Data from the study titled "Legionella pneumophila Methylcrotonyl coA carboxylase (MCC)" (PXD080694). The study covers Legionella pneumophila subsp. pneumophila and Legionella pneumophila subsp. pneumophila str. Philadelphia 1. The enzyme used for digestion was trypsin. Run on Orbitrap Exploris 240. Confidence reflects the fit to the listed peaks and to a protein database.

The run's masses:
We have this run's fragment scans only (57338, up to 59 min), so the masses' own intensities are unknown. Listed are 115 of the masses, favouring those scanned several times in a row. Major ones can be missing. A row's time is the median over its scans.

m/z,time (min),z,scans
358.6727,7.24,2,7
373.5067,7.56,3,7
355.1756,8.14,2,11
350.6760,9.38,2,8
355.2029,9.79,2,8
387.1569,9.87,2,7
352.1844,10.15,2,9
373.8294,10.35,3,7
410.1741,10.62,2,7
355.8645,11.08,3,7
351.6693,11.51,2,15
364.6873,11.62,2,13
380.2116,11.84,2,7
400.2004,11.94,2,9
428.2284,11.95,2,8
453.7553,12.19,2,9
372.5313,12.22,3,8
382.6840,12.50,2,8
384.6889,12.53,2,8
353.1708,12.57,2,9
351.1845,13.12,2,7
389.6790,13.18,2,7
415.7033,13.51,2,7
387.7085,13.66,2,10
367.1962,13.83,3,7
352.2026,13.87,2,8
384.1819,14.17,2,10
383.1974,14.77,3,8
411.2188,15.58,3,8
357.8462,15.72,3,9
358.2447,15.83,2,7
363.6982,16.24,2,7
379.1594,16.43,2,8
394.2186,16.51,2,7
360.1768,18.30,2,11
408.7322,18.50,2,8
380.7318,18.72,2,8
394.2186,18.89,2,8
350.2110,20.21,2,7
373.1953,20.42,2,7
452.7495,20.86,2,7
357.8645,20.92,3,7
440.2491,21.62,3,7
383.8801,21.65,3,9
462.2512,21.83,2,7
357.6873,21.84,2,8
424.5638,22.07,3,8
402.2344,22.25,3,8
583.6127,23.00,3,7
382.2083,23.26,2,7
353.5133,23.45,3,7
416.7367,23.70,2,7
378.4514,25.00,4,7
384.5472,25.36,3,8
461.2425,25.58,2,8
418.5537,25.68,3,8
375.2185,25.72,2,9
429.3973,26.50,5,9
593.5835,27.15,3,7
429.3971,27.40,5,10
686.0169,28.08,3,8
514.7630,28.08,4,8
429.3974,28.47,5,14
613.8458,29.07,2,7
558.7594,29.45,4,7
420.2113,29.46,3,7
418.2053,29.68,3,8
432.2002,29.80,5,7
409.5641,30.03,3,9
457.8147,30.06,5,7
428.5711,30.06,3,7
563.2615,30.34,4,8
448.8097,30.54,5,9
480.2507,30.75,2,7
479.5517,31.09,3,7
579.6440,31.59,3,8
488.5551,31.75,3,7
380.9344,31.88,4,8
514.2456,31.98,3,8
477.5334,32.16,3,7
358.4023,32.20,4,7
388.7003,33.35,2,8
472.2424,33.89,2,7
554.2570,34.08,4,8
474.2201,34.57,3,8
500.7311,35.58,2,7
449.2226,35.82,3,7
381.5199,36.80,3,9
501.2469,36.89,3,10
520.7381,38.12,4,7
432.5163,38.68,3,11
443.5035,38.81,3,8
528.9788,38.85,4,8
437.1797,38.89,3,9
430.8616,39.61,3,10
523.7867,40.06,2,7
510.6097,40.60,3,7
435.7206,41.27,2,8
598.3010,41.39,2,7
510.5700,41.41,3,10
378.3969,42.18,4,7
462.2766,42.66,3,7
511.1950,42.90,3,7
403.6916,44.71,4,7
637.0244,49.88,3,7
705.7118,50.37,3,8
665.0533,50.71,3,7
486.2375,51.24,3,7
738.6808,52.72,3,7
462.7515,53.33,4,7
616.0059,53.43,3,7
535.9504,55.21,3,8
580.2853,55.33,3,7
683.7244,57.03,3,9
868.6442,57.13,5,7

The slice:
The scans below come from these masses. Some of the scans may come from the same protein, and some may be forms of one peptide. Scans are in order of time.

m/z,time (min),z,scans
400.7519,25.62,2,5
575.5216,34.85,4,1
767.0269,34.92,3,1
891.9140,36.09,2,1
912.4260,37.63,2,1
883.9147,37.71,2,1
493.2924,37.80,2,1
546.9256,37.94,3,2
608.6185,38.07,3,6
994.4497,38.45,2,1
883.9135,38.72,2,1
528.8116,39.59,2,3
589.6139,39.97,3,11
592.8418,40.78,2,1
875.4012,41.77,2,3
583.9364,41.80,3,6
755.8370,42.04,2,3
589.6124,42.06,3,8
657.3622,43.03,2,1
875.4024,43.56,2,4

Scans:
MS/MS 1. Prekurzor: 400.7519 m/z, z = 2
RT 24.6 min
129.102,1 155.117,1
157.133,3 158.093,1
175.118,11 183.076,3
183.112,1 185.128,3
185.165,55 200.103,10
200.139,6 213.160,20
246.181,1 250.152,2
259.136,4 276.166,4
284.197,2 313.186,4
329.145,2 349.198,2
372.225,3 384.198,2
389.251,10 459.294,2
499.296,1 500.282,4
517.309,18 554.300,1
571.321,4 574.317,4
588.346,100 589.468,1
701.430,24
Peak identities: y1 +R 175.118, y2 +T 276.166, y3 +I 389.251, y4 +Q 517.309, y5 +A 588.346, y6 +L 701.430, b2 +VL 213.160, b3 +A 284.197, y1-NH3 158.093, y3-NH3 372.225, y4-H2O 499.296, y4-NH3 500.282, y4-H2O^2 250.152, y5-NH3 571.321, a2 185.165, int LA-CO 157.133, int LA 185.128, int AQ 200.103, int LAQ 313.186
Sequences that fit: {"VLAQITR": 0.99}

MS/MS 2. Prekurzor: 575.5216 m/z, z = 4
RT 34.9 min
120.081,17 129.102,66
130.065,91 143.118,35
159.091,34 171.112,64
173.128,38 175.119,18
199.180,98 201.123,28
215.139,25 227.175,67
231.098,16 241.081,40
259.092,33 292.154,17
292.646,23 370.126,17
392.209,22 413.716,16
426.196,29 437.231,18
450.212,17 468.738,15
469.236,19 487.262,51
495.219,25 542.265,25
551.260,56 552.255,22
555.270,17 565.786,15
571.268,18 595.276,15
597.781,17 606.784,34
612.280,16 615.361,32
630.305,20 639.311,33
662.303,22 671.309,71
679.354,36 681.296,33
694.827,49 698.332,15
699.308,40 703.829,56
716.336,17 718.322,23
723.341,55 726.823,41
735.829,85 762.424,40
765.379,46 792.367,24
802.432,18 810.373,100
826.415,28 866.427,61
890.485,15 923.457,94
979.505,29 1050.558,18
Peak identities: y1 +R 175.119, y3 +QM(ox) 450.212, y4 +T 551.260, y5 +K 679.354, y6 +F 826.415, y6^2 413.716, y8^2 +EQ 542.265, y9^2 +E 606.784, y10^2 +E 671.309, y11^2 +E 735.829, y12^2 +L 792.367, b6 716.336, y4-CH4SO 487.262, y6-CH4SO 762.424, y7-CH4SO 890.485, y7-H2O^2 468.738, y7-NH3^2 469.236, y9-H2O^2 597.781, y10-CH4SO^2 639.311, y10-H2O^2 662.303, y11-CH4SO^2 703.829, y11-H2O^2 726.823, b4-NH3 426.196, b5-NH3 612.280, b6-H2O 698.332, b6-NH3 699.308, precursor-NH3^4 571.268, immonium F 120.081, immonium W 159.091
Sequences that fit: {"QGKEWSLEEEEQFKTQM(ox)R": 0.99}

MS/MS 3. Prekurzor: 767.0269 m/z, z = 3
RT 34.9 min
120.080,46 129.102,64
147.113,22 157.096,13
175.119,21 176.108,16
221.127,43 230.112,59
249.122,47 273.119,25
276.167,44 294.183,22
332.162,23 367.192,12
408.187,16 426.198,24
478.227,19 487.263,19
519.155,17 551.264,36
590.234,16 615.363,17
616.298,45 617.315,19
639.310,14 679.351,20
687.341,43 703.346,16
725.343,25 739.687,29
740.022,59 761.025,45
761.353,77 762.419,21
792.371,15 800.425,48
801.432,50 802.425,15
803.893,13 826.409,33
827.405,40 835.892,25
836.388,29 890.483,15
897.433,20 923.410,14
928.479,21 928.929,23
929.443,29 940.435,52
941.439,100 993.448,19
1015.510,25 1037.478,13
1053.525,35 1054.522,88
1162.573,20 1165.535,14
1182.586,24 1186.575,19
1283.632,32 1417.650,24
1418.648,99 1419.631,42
Same neutral mass as scan 2, at another charge and at about the same time. The peaks in common include scan 2's y1, y4, y5, y6 and y12^2.
Peak identities: y1 +R 175.119, y4 +TQM(ox) 551.264, y5 +K 679.351, y6 +F 826.409, y12^2 792.371, y13^2 +S 835.892, y14^2 +W 928.929, y15^2 +E 993.448, y4-CH4SO 487.263, y7-CH4SO 890.483, y13-CH4SO^2 803.893, b4-NH3 426.198, b8-H2O 940.435, b8-NH3 941.439, precursor-H2O^3 761.025, precursor-NH3^3 761.353, immonium F 120.080, y13^2 M+1 836.388
Sequences that fit: {"QGKEWSLEEEEQFKTQM(ox)R": 0.90}

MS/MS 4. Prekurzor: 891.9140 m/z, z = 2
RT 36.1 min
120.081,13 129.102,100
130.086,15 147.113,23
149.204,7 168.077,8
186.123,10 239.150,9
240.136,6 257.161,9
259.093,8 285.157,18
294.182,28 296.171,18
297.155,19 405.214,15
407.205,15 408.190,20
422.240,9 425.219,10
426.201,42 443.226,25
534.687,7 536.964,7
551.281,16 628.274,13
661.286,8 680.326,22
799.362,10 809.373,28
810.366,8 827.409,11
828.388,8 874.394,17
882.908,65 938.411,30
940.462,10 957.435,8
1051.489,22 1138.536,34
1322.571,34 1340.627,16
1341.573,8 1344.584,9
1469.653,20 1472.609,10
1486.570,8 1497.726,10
Peak identities: y1 +K 147.113, y2 +F 294.182, y3 +Q 422.240, y4 +E 551.281, y5 +E 680.326, y6 +E 809.373, y7 +E 938.411, y8 +L 1051.489, y9 +S 1138.536, y10 +W(ox) 1340.627, y11 +E 1469.653, y12^2 +K 799.362, b4 443.226, y1-H2O 129.102, y1-NH3 130.086, y3-NH3 405.214, y10-H2O 1322.571, b2-H2O 168.077, b3-H2O 296.171, b3-NH3 297.155, b4-H2O 425.219, b4-NH3 426.201, b5-NH3 628.274, b7-H2O 827.409, b7-NH3 828.388, b8-NH3 957.435, b11-NH3 1344.584, b12-NH3 1472.609, precursor-H2O^2 882.908, int GK 186.123, int EE 259.093, immonium F 120.081
Sequences that fit: {"QGKEW(ox)SLEEEEQFK": 0.90}

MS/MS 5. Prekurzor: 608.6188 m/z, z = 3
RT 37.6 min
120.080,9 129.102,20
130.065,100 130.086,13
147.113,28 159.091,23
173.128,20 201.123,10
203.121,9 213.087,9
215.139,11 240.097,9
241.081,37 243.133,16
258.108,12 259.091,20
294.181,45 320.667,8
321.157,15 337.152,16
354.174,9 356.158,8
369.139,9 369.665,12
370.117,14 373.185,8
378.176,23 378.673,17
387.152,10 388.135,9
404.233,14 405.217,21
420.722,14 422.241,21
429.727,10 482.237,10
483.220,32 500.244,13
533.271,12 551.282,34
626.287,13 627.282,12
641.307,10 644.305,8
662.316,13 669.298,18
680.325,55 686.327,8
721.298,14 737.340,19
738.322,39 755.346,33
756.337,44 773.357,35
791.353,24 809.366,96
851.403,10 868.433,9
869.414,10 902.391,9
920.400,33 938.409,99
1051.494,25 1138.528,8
Compared with scan 4, the neutral mass is about 41.02 Da heavier. The peaks in common include scan 4's y2, y3, y4, y5, y6, y7, y8 and y9.
Peak identities: y1 +K 147.113, y2 +F 294.181, y3 +Q 422.241, y4 +E 551.282, y5 +E 680.325, y6 +E 809.366, y7 +E 938.409, y8 +L 1051.494, y9 +S 1138.528, b4 500.244, b5 +W 686.327, b6 +S 773.357, y1-H2O 129.102, y1-NH3 130.086, y3-NH3 405.217, y4-H2O 533.271, y5-H2O 662.316, y6-H2O 791.353, y7-H2O 920.400, b3-NH3 354.174, b4-H2O 482.237, b4-NH3 483.220, b5-NH3 669.298, b6-H2O 755.346, b6-NH3 756.337, b6-H2O^2 378.176, b6-NH3^2 378.673, b7-H2O 868.433, b7-NH3 869.414, int SL-CO 173.128, int SL 201.123, int LE-CO 215.139, int EQ-H2O 240.097, int EE-H2O 241.081, int LE 243.133, int EQ 258.108, int EE 259.091, int EEQ-H2O 369.139, int EEQ 387.152, int EEE 388.135, immonium F 120.080, immonium W 159.091
Sequences that fit: {"QGK(cam)EWSLEEEEQFK": 0.60, "(cam)-QGKEWSLEEEEQFK": 0.10, "something else": 0.30}

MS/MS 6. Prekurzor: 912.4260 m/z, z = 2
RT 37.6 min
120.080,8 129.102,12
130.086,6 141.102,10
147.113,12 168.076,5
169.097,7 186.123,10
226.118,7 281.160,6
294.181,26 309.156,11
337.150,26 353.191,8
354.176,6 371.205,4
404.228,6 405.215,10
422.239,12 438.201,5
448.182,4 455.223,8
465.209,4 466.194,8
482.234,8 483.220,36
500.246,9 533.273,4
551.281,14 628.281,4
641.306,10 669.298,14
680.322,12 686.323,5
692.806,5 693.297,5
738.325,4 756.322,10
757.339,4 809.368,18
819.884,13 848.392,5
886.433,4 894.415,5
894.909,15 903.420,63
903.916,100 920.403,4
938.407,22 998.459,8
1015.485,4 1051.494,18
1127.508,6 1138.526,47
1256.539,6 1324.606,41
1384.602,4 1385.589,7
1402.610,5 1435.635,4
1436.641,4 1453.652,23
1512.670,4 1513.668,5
Relative to scan 4, the neutral mass is about 41.02 Da heavier. Shared peaks include that scan's y2, y3, y4, y5, y6, y7, y8 and y9. Moved by the same mass, divided by the ion's charge: scan 4's y12^2 to 819.884.
Peak identities: y1 +K 147.113, y2 +F 294.181, y3 +Q 422.239, y4 +E 551.281, y5 +E 680.322, y6 +E 809.368, y7 +E 938.407, y8 +L 1051.494, y9 +S 1138.526, y10 +W 1324.606, y11 +E 1453.652, y12^2 +K(cam) 819.884, y13^2 +G 848.392, b3 +QGK(cam) 371.205, b4 +E 500.246, b5 +W 686.323, b7 +SL 886.433, b8 +E 1015.485, b11 +EEE 1402.610, y1-H2O 129.102, y1-NH3 130.086, y3-H2O 404.228, y3-NH3 405.215, y4-H2O 533.273, y7-H2O 920.403, y11-H2O 1435.635, b2-H2O 168.076, b3-H2O 353.191, b3-NH3 354.176, b4-H2O 482.234, b4-NH3 483.220, b5-NH3 669.298, b6-NH3 756.322, b8-NH3 998.459, b9-NH3 1127.508, b10-NH3 1256.539, b10-H2O^2 628.281, b11-H2O 1384.602, b11-NH3 1385.589, b11-H2O^2 692.806, b11-NH3^2 693.297, b12-H2O 1512.670, precursor-H2O^2 903.420, precursor-NH3^2 903.916, immonium F 120.080, y11-H2O M+1 1436.641, b12-H2O M+1 1513.668
Sequences that fit: {"QGK(cam)EWSLEEEEQFK": 0.90}

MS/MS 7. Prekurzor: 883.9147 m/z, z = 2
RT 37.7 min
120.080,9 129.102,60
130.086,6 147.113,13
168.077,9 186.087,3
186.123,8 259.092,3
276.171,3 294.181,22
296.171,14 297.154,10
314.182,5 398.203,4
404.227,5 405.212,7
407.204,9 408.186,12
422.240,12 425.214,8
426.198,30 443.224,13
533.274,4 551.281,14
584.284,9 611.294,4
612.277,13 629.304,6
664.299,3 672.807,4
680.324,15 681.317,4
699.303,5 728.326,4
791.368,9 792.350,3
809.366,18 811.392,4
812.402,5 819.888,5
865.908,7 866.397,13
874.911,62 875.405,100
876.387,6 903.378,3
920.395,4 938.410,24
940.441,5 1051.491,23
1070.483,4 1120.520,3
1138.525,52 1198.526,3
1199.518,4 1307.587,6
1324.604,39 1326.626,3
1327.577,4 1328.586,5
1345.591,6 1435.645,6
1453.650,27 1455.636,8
Compared with scan 6, the neutral mass is about 57.02 Da lighter. Recurring here: that scan's y4, y5, y6, y7, y8, y9, y10 and y11. Moved by the same mass, divided by the ion's charge: scan 6's b3 to 314.182, b4 to 443.224, b5 to 629.304, b11 to 1345.591, y12^2 to 791.368.
Peak identities: y1 +K 147.113, y2 +F 294.181, y3 +Q 422.240, y4 +E 551.281, y5 +E 680.324, y6 +E 809.366, y7 +E 938.410, y8 +L 1051.491, y9 +S 1138.525, y10 +W 1324.604, y11 +E 1453.650, y12^2 +K 791.368, y13^2 +G 819.888, b2 +QG 186.087, b3 +K 314.182, b4 +E 443.224, b5 +W 629.304, b11 1345.591, y1-H2O 129.102, y1-NH3 130.086, y2-H2O 276.171, y3-H2O 404.227, y3-NH3 405.212, y4-H2O 533.274, y7-H2O 920.395, y9-H2O 1120.520, y10-NH3 1307.587, y11-H2O 1435.645, b2-H2O 168.077, b3-H2O 296.171, b3-NH3 297.154, b4-H2O 425.214, b4-NH3 426.198, b5-H2O 611.294, b5-NH3 612.277, b6-NH3 699.303, b9-NH3 1070.483, b10-H2O 1198.526, b10-NH3 1199.518, b11-H2O 1327.577, b11-H2O^2 664.299, b12-H2O 1455.636, b12-H2O^2 728.326, precursor-H2O^2 874.911, precursor-NH3^2 875.405, int GK 186.123, int EE 259.092, immonium F 120.080, b11-H2O M+1 1328.586
Sequences that fit: {"QGKEWSLEEEEQFK": 0.99}

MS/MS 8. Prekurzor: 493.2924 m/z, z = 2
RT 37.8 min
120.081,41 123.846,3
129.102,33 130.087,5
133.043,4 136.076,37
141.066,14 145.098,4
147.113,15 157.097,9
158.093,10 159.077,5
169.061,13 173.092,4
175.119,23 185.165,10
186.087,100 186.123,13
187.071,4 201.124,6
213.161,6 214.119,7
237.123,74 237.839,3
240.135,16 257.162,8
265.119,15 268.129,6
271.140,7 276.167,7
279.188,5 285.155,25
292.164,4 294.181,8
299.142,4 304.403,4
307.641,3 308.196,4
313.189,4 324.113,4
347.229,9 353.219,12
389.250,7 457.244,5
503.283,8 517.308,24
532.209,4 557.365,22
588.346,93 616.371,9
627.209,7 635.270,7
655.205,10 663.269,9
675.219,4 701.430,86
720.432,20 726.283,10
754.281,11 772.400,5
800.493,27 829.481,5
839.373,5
Compared with scan 1, the neutral mass is about 185.08 Da heavier. Shared peaks include that scan's y1, y2, y3, y4, y5 and y6.
Peak identities: y1 +R 175.119, y2 +T 276.167, y3 +I 389.250, y4 +Q 517.308, y5 +A 588.346, y6 +L 701.430, y7 +V 800.493, b2 +AN 186.087, b3 +V 285.155, b2-NH3 169.061, b3-NH3 268.129, a2 158.093, a3 257.162, int VL-CO 185.165, int NV-CO 186.123, int VL 213.161, int NV 214.119, int LAQ 313.189
Sequences that fit: {"ANVLAQITR": 0.99}

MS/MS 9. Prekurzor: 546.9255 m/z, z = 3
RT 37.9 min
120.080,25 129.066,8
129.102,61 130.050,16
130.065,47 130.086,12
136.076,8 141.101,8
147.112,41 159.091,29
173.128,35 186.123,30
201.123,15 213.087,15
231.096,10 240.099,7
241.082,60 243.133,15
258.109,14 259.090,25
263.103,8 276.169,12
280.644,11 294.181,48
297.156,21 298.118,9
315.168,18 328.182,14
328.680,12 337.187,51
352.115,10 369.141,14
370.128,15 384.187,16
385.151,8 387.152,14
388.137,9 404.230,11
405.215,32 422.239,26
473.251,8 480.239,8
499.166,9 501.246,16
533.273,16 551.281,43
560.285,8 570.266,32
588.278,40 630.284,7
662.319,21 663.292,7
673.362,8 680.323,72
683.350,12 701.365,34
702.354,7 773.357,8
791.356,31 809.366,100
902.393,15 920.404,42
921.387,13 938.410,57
Relative to scan 7, this peptide measures about 128.06 Da lighter. The peaks in common include scan 7's y1, y2, y3, y4, y5, y6 and y7. Moved by the same mass: that scan's b3 to 186.123 (b2 here), b4 to 315.168 (b3 here), b5 to 501.246 (b4 here).
Peak identities: y1 +K 147.112, y2 +F 294.181, y3 +Q 422.239, y4 +E 551.281, y5 +E 680.323, y6 +E 809.366, y7 +E 938.410, b2 +GK 186.123, b3 +E 315.168, b4 +W 501.246, b5 +S 588.278, b6 +L 701.365, y1-H2O 129.102, y1-NH3 130.086, y2-H2O 276.169, y3-H2O 404.230, y3-NH3 405.215, y4-H2O 533.273, y5-H2O 662.319, y5-NH3 663.292, y6-H2O 791.356, y7-H2O 920.404, y7-NH3 921.387, b3-H2O 297.156, b5-H2O 570.266, b6-H2O 683.350, a4 473.251, a5 560.285, a6 673.362, int SL-CO 173.128, int SL 201.123, int EE-CO 231.096, int EQ-H2O 240.099, int EE-H2O 241.082, int LE 243.133, int EQ 258.109, int EE 259.090, int EEQ-H2O 369.141, int EEQ 387.152, int EEE 388.137, immonium F 120.080, immonium W 159.091
Sequences that fit: {"GKEWSLEEEEQFK": 0.99}

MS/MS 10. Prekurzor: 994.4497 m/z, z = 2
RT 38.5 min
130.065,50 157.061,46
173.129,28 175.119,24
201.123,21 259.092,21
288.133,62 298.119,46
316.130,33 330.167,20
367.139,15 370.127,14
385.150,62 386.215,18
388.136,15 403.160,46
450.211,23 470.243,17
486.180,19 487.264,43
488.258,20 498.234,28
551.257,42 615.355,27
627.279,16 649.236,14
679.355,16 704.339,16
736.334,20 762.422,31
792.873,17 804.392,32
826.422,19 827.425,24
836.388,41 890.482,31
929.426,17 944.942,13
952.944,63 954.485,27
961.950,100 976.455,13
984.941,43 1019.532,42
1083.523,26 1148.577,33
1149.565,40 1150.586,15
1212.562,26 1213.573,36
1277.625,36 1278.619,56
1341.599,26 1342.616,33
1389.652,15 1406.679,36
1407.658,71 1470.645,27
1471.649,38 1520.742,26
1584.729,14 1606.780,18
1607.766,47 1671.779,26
Peak identities: y1 +R 175.119, y3 +QM(ox) 450.211, y4 +T 551.257, y5 +K 679.355, y6 +F 826.422, y7 +Q 954.485, y8 +E 1083.523, y9 +E 1212.562, y10 +E 1341.599, y11 +E 1470.645, b2 +EW 316.130, b3 +S 403.160, y3-CH4SO 386.215, y4-CH4SO 487.264, y5-CH4SO 615.355, y6-CH4SO 762.422, y7-CH4SO 890.482, y8-CH4SO 1019.532, b2-H2O 298.119, b3-H2O 385.150, b4-H2O 498.234, b5-H2O 627.279, a2 288.133, precursor-NH3^2 984.941, int SLE 330.167, int EEE 388.136, y6 M+1 827.425, y9 M+1 1213.573, y11 M+1 1471.649
Sequences that fit: {"EWSLEEEEQFKTQM(ox)R with an M+2 precursor": 0.99}

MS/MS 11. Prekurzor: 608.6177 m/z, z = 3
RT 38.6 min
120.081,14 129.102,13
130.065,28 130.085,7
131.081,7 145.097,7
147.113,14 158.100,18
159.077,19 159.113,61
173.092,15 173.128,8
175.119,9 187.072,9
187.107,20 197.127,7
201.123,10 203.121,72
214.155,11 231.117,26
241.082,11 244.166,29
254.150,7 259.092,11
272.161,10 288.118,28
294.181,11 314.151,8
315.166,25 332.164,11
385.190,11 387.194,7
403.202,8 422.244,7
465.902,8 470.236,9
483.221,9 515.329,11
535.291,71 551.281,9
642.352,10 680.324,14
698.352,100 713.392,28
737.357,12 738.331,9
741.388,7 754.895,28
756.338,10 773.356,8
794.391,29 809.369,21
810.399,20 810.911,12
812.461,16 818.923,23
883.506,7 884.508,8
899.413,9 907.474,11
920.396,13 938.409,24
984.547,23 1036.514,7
Peak identities: y1 +K 147.113, y2 +F 294.181, y3 +Q 422.244, y4 +E 551.281, y5 +E 680.324, y6 +E 809.369, y7 +E 938.409, b6 773.356, y1-H2O 129.102, y1-NH3 130.085, y7-H2O 920.396, b4-NH3 483.221, immonium F 120.081
Sequences that fit: {"QGK(cam)EWSLEEEEQFK": 0.20, "(cam)-QGKEWSLEEEEQFK": 0.10, "QGKE(cam)WSLEEEEQFK": 0.05, "something else": 0.65}

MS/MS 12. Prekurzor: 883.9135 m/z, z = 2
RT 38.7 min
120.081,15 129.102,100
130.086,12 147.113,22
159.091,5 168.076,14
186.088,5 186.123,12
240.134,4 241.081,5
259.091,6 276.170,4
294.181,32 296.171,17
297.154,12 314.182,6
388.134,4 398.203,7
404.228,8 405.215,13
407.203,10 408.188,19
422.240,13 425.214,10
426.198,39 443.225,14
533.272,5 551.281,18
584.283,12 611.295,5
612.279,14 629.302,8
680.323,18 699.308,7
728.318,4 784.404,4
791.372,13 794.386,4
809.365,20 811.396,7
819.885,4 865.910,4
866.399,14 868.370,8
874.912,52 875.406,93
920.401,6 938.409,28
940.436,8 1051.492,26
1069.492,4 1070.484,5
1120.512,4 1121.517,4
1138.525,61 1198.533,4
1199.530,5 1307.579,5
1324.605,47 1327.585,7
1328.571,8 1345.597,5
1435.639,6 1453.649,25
Same precursor as scan 7. Recurring here: scan 7's y6, y7, y8, y9, y10, y11, y12^2 and y13^2.
Peak identities: y1 +K 147.113, y2 +F 294.181, y3 +Q 422.240, y4 +E 551.281, y5 +E 680.323, y6 +E 809.365, y7 +E 938.409, y8 +L 1051.492, y9 +S 1138.525, y10 +W 1324.605, y11 +E 1453.649, y12^2 +K 791.372, y13^2 +G 819.885, b2 +QG 186.088, b3 +K 314.182, b4 +E 443.225, b5 +W 629.302, b11 1345.597, y1-H2O 129.102, y1-NH3 130.086, y2-H2O 276.170, y3-H2O 404.228, y3-NH3 405.215, y4-H2O 533.272, y7-H2O 920.401, y9-H2O 1120.512, y10-NH3 1307.579, y11-H2O 1435.639, b2-H2O 168.076, b3-H2O 296.171, b3-NH3 297.154, b4-H2O 425.214, b4-NH3 426.198, b5-H2O 611.295, b5-NH3 612.279, b6-NH3 699.308, b9-H2O 1069.492, b9-NH3 1070.484, b10-H2O 1198.533, b10-NH3 1199.530, b11-H2O 1327.585, b11-NH3 1328.571, b12-H2O^2 728.318, precursor-H2O^2 874.912, precursor-NH3^2 875.406, int GK 186.123, int EE-H2O 241.081, int EE 259.091, int EEE 388.134, immonium F 120.081, immonium W 159.091, y9-H2O M+1 1121.517
Sequences that fit: {"QGKEWSLEEEEQFK": 0.99}

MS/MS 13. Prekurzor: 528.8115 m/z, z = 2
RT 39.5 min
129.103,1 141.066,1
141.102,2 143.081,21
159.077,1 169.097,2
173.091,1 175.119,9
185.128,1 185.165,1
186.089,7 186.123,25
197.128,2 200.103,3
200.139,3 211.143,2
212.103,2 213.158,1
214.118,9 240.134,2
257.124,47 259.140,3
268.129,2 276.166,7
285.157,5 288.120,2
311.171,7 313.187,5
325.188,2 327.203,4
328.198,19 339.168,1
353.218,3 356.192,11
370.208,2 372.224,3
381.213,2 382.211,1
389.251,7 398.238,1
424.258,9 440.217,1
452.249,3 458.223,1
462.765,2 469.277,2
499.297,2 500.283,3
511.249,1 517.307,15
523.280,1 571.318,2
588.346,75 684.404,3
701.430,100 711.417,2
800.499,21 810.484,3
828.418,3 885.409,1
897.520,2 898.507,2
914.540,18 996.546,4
Compared with scan 8, this peptide measures about 71.04 Da heavier. The peaks in common include that scan's y1, y2, y3, y4, y5, y6 and y7. Shifted by that mass: scan 8's b2 to 257.124 (b3 here), b3 to 356.192 (b4 here).
Peak identities: y1 +R 175.119, y2 +T 276.166, y3 +I 389.251, y4 +Q 517.307, y5 +A 588.346, y6 +L 701.430, y7 +V 800.499, y8 +N 914.540, b2 +AA 143.081, b3 +N 257.124, b4 +V 356.192, b5 +L 469.277, y2-NH3 259.140, y3-NH3 372.224, y4-H2O 499.297, y4-NH3 500.283, y5-NH3 571.318, y6-NH3 684.404, y8-NH3 897.520, b4-NH3 339.168, b5-NH3 452.249, a4 328.198, int LA 185.128, int VL-CO 185.165, int AN 186.089, int NV-CO 186.123, int AQ 200.103, int VL 213.158, int NV 214.118, int ANV 285.157, int LAQ 313.187, int NVL 327.203, int ANVL 398.238
Sequences that fit: {"AANVLAQITR": 0.99}

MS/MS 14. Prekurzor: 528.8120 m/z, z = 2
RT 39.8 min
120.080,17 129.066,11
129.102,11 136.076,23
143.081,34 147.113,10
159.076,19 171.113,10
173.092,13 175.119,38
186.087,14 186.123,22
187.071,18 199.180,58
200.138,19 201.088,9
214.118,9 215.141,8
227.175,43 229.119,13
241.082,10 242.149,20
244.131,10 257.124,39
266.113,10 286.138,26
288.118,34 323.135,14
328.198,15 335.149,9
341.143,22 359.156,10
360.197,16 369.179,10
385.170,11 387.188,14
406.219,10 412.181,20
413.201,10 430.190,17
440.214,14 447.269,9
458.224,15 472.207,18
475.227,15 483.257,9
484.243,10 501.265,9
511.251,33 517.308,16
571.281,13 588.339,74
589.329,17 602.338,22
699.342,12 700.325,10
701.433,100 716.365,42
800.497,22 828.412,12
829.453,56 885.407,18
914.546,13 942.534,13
Same precursor as scan 13 and at about the same time. The peaks in common include scan 13's b2, b3, y1, y4, y6, y7 and y8.
Peak identities: y1 +R 175.119, y4 +QIT 517.308, y6 +LA 701.433, y7 +V 800.497, y8 +N 914.546, b2 +AA 143.081, b3 +N 257.124
Sequences that fit: {"AANVLAQITR": 0.99}

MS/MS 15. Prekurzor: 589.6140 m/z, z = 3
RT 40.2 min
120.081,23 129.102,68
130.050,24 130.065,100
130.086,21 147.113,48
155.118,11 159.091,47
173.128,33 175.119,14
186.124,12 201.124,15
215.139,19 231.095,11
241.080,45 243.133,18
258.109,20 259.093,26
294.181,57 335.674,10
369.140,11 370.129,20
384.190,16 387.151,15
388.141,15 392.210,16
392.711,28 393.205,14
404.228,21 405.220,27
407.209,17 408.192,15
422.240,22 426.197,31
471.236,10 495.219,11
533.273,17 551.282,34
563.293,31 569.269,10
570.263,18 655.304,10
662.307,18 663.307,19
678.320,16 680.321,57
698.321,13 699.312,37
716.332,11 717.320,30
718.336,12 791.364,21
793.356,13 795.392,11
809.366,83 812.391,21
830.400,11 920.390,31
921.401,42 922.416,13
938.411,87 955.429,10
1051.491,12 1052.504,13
The same neutral mass as scan 7, in a different charge state, but 3 min later. The peaks in common include that scan's y1, y2, y3, y4, y5, y6, y7 and y8.
Peak identities: y1 +K 147.113, y2 +F 294.181, y3 +Q 422.240, y4 +E 551.282, y5 +E 680.321, y6 +E 809.366, y7 +E 938.411, y8 +L 1051.491, b6 716.332, y1-H2O 129.102, y1-NH3 130.086, y3-H2O 404.228, y4-H2O 533.273, y5-H2O 662.307, y7-H2O 920.390, b4-NH3 426.197, b6-H2O 698.321, b6-NH3 699.312, b7-NH3 812.391, int SL-CO 173.128, int GK 186.124, int SL 201.124, int LE-CO 215.139, int EE-CO 231.095, int EE-H2O 241.080, int LE 243.133, int EQ 258.109, int EE 259.093, int EEQ-H2O 369.140, int EEQ 387.151, immonium F 120.081, immonium W 159.091
Sequences that fit: {"QGKEWSLEEEEQFK": 0.99}

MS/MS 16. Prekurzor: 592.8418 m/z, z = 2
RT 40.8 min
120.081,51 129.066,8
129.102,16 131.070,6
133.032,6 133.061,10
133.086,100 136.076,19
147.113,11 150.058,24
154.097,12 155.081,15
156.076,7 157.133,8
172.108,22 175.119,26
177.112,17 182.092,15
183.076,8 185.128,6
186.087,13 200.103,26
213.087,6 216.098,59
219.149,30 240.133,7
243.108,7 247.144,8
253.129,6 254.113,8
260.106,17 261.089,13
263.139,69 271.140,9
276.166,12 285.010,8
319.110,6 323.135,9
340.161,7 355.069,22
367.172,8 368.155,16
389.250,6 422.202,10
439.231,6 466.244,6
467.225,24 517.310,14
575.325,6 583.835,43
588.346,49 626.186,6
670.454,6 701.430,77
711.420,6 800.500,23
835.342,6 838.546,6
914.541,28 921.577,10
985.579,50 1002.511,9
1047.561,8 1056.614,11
Relative to scan 14, the neutral mass is about 128.06 Da heavier. Recurring here: that scan's y1, y4, y6, y7 and y8. Moved by the same mass: scan 14's b2 to 271.140 (b3 here).
Peak identities: y1 +R 175.119, y2 +T 276.166, y3 +I 389.250, y4 +Q 517.310, y5 +A 588.346, y6 +L 701.430, y7 +V 800.500, y8 +N 914.541, y9 +A 985.579, y10 +A 1056.614, b2 +QA 200.103, b3 +A 271.140, b2-H2O 182.092, b2-NH3 183.076, b3-H2O 253.129, b3-NH3 254.113, b4-H2O 367.172, b4-NH3 368.155, b5-H2O 466.244, b5-NH3 467.225, a2 172.108, precursor-H2O^2 583.835, int LA-CO 157.133, int LA 185.128, int AN 186.087
Sequences that fit: {"QAANVLAQITR": 0.99}

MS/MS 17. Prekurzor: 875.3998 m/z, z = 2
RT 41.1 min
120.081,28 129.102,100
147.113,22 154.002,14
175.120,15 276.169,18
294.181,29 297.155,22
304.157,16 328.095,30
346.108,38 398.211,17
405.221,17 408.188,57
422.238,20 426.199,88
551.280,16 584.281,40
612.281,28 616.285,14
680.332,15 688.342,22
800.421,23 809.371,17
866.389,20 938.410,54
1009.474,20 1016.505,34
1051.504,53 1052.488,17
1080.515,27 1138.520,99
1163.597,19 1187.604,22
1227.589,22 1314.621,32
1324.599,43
Relative to scan 12, the neutral mass is about 17.03 Da lighter. Shared peaks include that scan's y3, y4, y5, y6, y7, y8, y9 and y10. Moved by the same mass: scan 12's b3 to 297.155, b4 to 426.199, b5 to 612.281.
Peak identities: y1 +K 147.113, y2 +F 294.181, y3 +Q 422.238, y4 +E 551.280, y5 +E 680.332, y6 +E 809.371, y7 +E 938.410, y8 +L 1051.504, y9 +S 1138.520, y10 +W 1324.599, b3 +(pyro)-QGK 297.155, b4 +E 426.199, b5 +W 612.281, y1-H2O 129.102, y2-H2O 276.169, b4-H2O 408.188, a5 584.281, precursor-H2O^2 866.389, immonium F 120.081
Sequences that fit: {"(pyro)-QGKEWSLEEEEQFK": 0.99}

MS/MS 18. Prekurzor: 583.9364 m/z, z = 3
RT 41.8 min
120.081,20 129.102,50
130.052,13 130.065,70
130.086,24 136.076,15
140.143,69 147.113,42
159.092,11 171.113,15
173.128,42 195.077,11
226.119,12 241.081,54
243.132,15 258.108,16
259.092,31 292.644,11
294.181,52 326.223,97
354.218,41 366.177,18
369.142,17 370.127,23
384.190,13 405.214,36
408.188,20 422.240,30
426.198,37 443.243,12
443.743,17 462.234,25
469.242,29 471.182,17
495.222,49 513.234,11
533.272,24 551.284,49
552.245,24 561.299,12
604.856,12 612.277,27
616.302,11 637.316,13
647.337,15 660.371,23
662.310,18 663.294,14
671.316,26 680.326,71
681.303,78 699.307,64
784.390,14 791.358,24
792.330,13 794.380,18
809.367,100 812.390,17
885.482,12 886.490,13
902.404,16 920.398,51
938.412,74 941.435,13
Same neutral mass as scan 17, in a different charge state. Recurring here: that scan's b5, y1, y2, y3, y4, y5, y6 and y7.
Peak identities: y1 +K 147.113, y2 +F 294.181, y3 +Q 422.240, y4 +E 551.284, y5 +E 680.326, y6 +E 809.367, y7 +E 938.412, b4 426.198, b5 +W 612.277, b6 +S 699.307, b7 +L 812.390, b8 +E 941.435, y1-H2O 129.102, y1-NH3 130.086, y3-NH3 405.214, y4-H2O 533.272, y5-H2O 662.310, y5-NH3 663.294, y6-H2O 791.358, y7-H2O 920.398, b4-H2O 408.188, b6-H2O 681.303, b7-H2O 794.380, a6 671.316, int EE-H2O 241.081, int LE 243.132, int EQ 258.108, int EE 259.092, immonium F 120.081, immonium W 159.092
Sequences that fit: {"(pyro)-QGKEWSLEEEEQFK": 0.99}

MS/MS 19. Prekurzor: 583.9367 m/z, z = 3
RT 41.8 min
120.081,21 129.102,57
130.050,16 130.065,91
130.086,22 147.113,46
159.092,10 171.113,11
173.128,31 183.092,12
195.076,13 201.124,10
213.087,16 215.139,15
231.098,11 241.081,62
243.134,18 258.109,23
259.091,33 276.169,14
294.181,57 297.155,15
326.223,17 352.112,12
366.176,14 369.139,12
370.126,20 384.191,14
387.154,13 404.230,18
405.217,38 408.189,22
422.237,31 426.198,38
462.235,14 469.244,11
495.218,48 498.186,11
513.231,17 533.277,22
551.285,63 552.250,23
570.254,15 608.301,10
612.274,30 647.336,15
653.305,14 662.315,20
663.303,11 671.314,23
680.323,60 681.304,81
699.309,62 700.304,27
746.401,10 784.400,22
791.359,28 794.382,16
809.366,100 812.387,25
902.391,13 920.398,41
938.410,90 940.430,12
Same precursor as scan 18 and at about the same time. The peaks in common include that scan's b7, y1, y2, y3, y4, y5, y6 and y7.
Peak identities: y1 +K 147.113, y2 +F 294.181, y3 +Q 422.237, y4 +E 551.285, y5 +E 680.323, y6 +E 809.366, y7 +E 938.410, b3 +(pyro)-QGK 297.155, b4 +E 426.198, b5 +W 612.274, b6 +S 699.309, b7 +L 812.387, y1-H2O 129.102, y1-NH3 130.086, y2-H2O 276.169, y3-H2O 404.230, y3-NH3 405.217, y5-H2O 662.315, y5-NH3 663.303, y6-H2O 791.359, y7-H2O 920.398, b4-H2O 408.189, b6-H2O 681.304, b7-H2O 794.382, a6 671.314, a7 784.400, int SL-CO 173.128, int SL 201.124, int LE-CO 215.139, int EE-CO 231.098, int EE-H2O 241.081, int LE 243.134, int EQ 258.109, int EE 259.091, int EEQ-H2O 369.139, int EEQ 387.154, immonium F 120.081, immonium W 159.092
Sequences that fit: {"(pyro)-QGKEWSLEEEEQFK": 0.99}

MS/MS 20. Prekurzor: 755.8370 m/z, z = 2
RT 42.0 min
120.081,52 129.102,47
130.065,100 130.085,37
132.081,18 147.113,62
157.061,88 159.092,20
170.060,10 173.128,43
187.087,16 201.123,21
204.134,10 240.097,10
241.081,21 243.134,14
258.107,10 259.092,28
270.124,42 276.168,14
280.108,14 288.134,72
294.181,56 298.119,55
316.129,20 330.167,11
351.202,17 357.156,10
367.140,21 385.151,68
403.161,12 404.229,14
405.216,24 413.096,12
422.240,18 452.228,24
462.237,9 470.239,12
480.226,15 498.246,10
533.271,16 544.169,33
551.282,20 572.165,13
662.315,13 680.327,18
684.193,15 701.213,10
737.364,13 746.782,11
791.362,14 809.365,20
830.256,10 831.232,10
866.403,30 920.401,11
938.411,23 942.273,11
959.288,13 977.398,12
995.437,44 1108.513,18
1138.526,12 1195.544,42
Compared with scan 9, this peptide measures about 128.10 Da lighter. Shared peaks include that scan's y1, y2, y3, y4, y5 and y6.
Peak identities: y1 +K 147.113, y2 +F 294.181, y3 +Q 422.240, y4 +E 551.282, y5 +E 680.327, y6 +E 809.365, y7 +E(cam) 995.437, y8 +L 1108.513, y9 +S 1195.544, b2 +EW 316.129, b3 +S 403.161, y1-H2O 129.102, y1-NH3 130.085, y2-H2O 276.168, y3-H2O 404.229, y3-NH3 405.216, y4-H2O 533.271, y5-H2O 662.315, y6-H2O 791.362, b2-H2O 298.119, b3-H2O 385.151, a2 288.134, int SL-CO 173.128, int SL 201.123, int EQ-H2O 240.097, int EE-H2O 241.081, int EQ 258.107, int EE 259.092, immonium F 120.081, immonium W 159.092
Sequences that fit: {"EWSLE(cam)EEEQFK": 0.60, "something else": 0.40}

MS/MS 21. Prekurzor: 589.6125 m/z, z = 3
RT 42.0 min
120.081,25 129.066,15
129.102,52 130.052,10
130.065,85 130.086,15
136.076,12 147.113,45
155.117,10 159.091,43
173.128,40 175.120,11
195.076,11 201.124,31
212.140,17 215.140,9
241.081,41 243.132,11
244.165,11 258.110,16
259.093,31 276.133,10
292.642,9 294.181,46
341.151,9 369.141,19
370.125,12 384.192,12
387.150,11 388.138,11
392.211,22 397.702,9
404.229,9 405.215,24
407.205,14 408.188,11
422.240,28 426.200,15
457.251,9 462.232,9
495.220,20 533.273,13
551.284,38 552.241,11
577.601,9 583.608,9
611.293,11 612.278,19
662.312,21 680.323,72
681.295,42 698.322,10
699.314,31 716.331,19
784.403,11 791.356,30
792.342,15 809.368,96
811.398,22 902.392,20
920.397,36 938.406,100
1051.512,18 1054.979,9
Same neutral mass as scan 7, at another charge, but 4 min later. Recurring here: that scan's y1, y2, y3, y4, y5, y6, y7 and y8.
Peak identities: y1 +K 147.113, y2 +F 294.181, y3 +Q 422.240, y4 +E 551.284, y5 +E 680.323, y6 +E 809.368, y7 +E 938.406, y8 +L 1051.512, b6 716.331, y1-H2O 129.102, y1-NH3 130.086, y3-H2O 404.229, y3-NH3 405.215, y4-H2O 533.273, y5-H2O 662.312, y6-H2O 791.356, y6-NH3 792.342, y7-H2O 920.397, b4-NH3 426.200, b5-H2O 611.293, b5-NH3 612.278, b6-H2O 698.322, b6-NH3 699.314, b7-H2O 811.398, precursor-H2O^3 583.608, int SL-CO 173.128, int SL 201.124, int LE-CO 215.140, int EE-H2O 241.081, int LE 243.132, int EQ 258.110, int EE 259.093, int QF 276.133, int EEQ-H2O 369.141, int EEE-H2O 370.125, int EEQ 387.150, int EEE 388.138, immonium F 120.081, immonium W 159.091
Sequences that fit: {"QGKEWSLEEEEQFK": 0.99}

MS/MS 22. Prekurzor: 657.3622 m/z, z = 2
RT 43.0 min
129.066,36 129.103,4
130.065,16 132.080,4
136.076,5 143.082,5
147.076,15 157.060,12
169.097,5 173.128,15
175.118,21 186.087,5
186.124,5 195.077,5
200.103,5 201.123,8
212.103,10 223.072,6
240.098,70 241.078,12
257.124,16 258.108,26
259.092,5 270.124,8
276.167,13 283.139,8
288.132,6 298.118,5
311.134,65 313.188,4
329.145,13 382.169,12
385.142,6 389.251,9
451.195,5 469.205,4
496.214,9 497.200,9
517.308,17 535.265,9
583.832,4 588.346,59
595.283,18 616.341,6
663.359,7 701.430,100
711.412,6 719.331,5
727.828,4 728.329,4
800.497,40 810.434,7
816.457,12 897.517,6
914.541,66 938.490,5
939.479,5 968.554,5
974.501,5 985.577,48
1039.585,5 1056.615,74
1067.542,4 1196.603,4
Compared with scan 16, this peptide measures about 129.04 Da heavier. Shared peaks include scan 16's y3, y4, y5, y6, y7, y8, y9 and y10. Moved by the same mass: that scan's b2 to 329.145 (b3 here).
Peak identities: y1 +R 175.118, y2 +T 276.167, y3 +I 389.251, y4 +Q 517.308, y5 +A 588.346, y6 +L 701.430, y7 +V 800.497, y8 +N 914.541, y9 +A 985.577, y10 +A 1056.615, b2 +EQ 258.108, b3 +A 329.145, y8-NH3 897.517, y9-NH3 968.554, y10-NH3 1039.585, y11-H2O^2 583.832, b2-H2O 240.098, b2-NH3 241.078, b3-H2O 311.134, b4-H2O 382.169, b5-H2O 496.214, b5-NH3 497.200, b6-H2O 595.283, int AA 143.082, int AN 186.087, int QA 200.103, int AAN 257.124, int LAQ 313.188
Sequences that fit: {"EQAANVLAQITR": 0.99}

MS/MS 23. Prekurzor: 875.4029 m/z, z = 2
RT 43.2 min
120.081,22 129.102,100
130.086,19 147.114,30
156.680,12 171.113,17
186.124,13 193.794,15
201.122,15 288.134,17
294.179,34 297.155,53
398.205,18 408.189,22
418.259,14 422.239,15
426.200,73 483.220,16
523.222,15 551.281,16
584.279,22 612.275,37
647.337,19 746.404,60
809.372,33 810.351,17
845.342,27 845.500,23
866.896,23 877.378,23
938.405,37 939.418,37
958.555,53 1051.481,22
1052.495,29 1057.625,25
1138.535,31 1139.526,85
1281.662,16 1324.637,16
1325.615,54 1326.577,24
The same neutral mass as scan 19, at another charge. Shared peaks include that scan's b4, b5, y1, y2, y3, y4, y6 and y7.
Peak identities: y1 +K 147.114, y2 +F 294.179, y3 +Q 422.239, y4 +E 551.281, y6 +EE 809.372, y7 +E 938.405, y8 +L 1051.481, y9 +S 1138.535, b3 +(pyro)-QGK 297.155, b4 +E 426.200, b5 +W 612.275, y1-H2O 129.102, y1-NH3 130.086, b4-H2O 408.189, a4 398.205, a5 584.279, precursor-NH3^2 866.896, immonium F 120.081
Sequences that fit: {"(pyro)-QGKEWSLEEEEQFK": 0.99}

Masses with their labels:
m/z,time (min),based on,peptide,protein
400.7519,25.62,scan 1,VLAQITR,Propionyl CoA carboxylase beta subunit (Q5ZUH1)
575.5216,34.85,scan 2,QGKEWSLEEEEQFKTQM(ox)R,Propionyl CoA carboxylase beta subunit (Q5ZUH1)
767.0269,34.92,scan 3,QGKEWSLEEEEQFKTQM(ox)R,Propionyl CoA carboxylase beta subunit (Q5ZUH1)
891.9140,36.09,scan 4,QGKEW(ox)SLEEEEQFK,Propionyl CoA carboxylase beta subunit (Q5ZUH1)
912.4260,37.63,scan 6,QGK(cam)EWSLEEEEQFK,Propionyl CoA carboxylase beta subunit (Q5ZUH1)
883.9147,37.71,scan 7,QGKEWSLEEEEQFK,Propionyl CoA carboxylase beta subunit (Q5ZUH1)
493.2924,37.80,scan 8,ANVLAQITR,Propionyl CoA carboxylase beta subunit (Q5ZUH1)
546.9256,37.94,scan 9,GKEWSLEEEEQFK,Propionyl CoA carboxylase beta subunit (Q5ZUH1)
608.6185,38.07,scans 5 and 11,QGK(cam)EWSLEEEEQFK (uncertain),"Propionyl CoA carboxylase beta subunit (Q5ZUH1), if the peptide is right"
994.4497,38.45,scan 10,EWSLEEEEQFKTQM(ox)R with an M+2 precursor,Propionyl CoA carboxylase beta subunit (Q5ZUH1)
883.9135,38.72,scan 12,QGKEWSLEEEEQFK,Propionyl CoA carboxylase beta subunit (Q5ZUH1)
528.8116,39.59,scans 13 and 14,AANVLAQITR,Propionyl CoA carboxylase beta subunit (Q5ZUH1)
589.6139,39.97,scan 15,QGKEWSLEEEEQFK,Propionyl CoA carboxylase beta subunit (Q5ZUH1)
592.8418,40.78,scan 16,QAANVLAQITR,Propionyl CoA carboxylase beta subunit (Q5ZUH1)
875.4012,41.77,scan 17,(pyro)-QGKEWSLEEEEQFK,Propionyl CoA carboxylase beta subunit (Q5ZUH1)
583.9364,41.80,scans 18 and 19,(pyro)-QGKEWSLEEEEQFK,Propionyl CoA carboxylase beta subunit (Q5ZUH1)
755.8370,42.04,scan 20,EWSLE(cam)EEEQFK (uncertain),"Propionyl CoA carboxylase beta subunit (Q5ZUH1), if the peptide is right"
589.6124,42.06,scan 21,QGKEWSLEEEEQFK,Propionyl CoA carboxylase beta subunit (Q5ZUH1)
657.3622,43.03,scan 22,EQAANVLAQITR,Propionyl CoA carboxylase beta subunit (Q5ZUH1)
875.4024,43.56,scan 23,(pyro)-QGKEWSLEEEEQFK,Propionyl CoA carboxylase beta subunit (Q5ZUH1)

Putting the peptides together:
- Scans 1, 2, 3, 4, 6, 7, 8, 9, 10, 12, 13, 14, 15, 16, 17, 18, 19, 21, 22 and 23: 9 peptides of Propionyl CoA carboxylase beta subunit (lpg1827, Q5ZUH1). These scans cover residues 448-459 and 465-482 of its 535 residues. Scans 5, 11 and 20 may belong here too.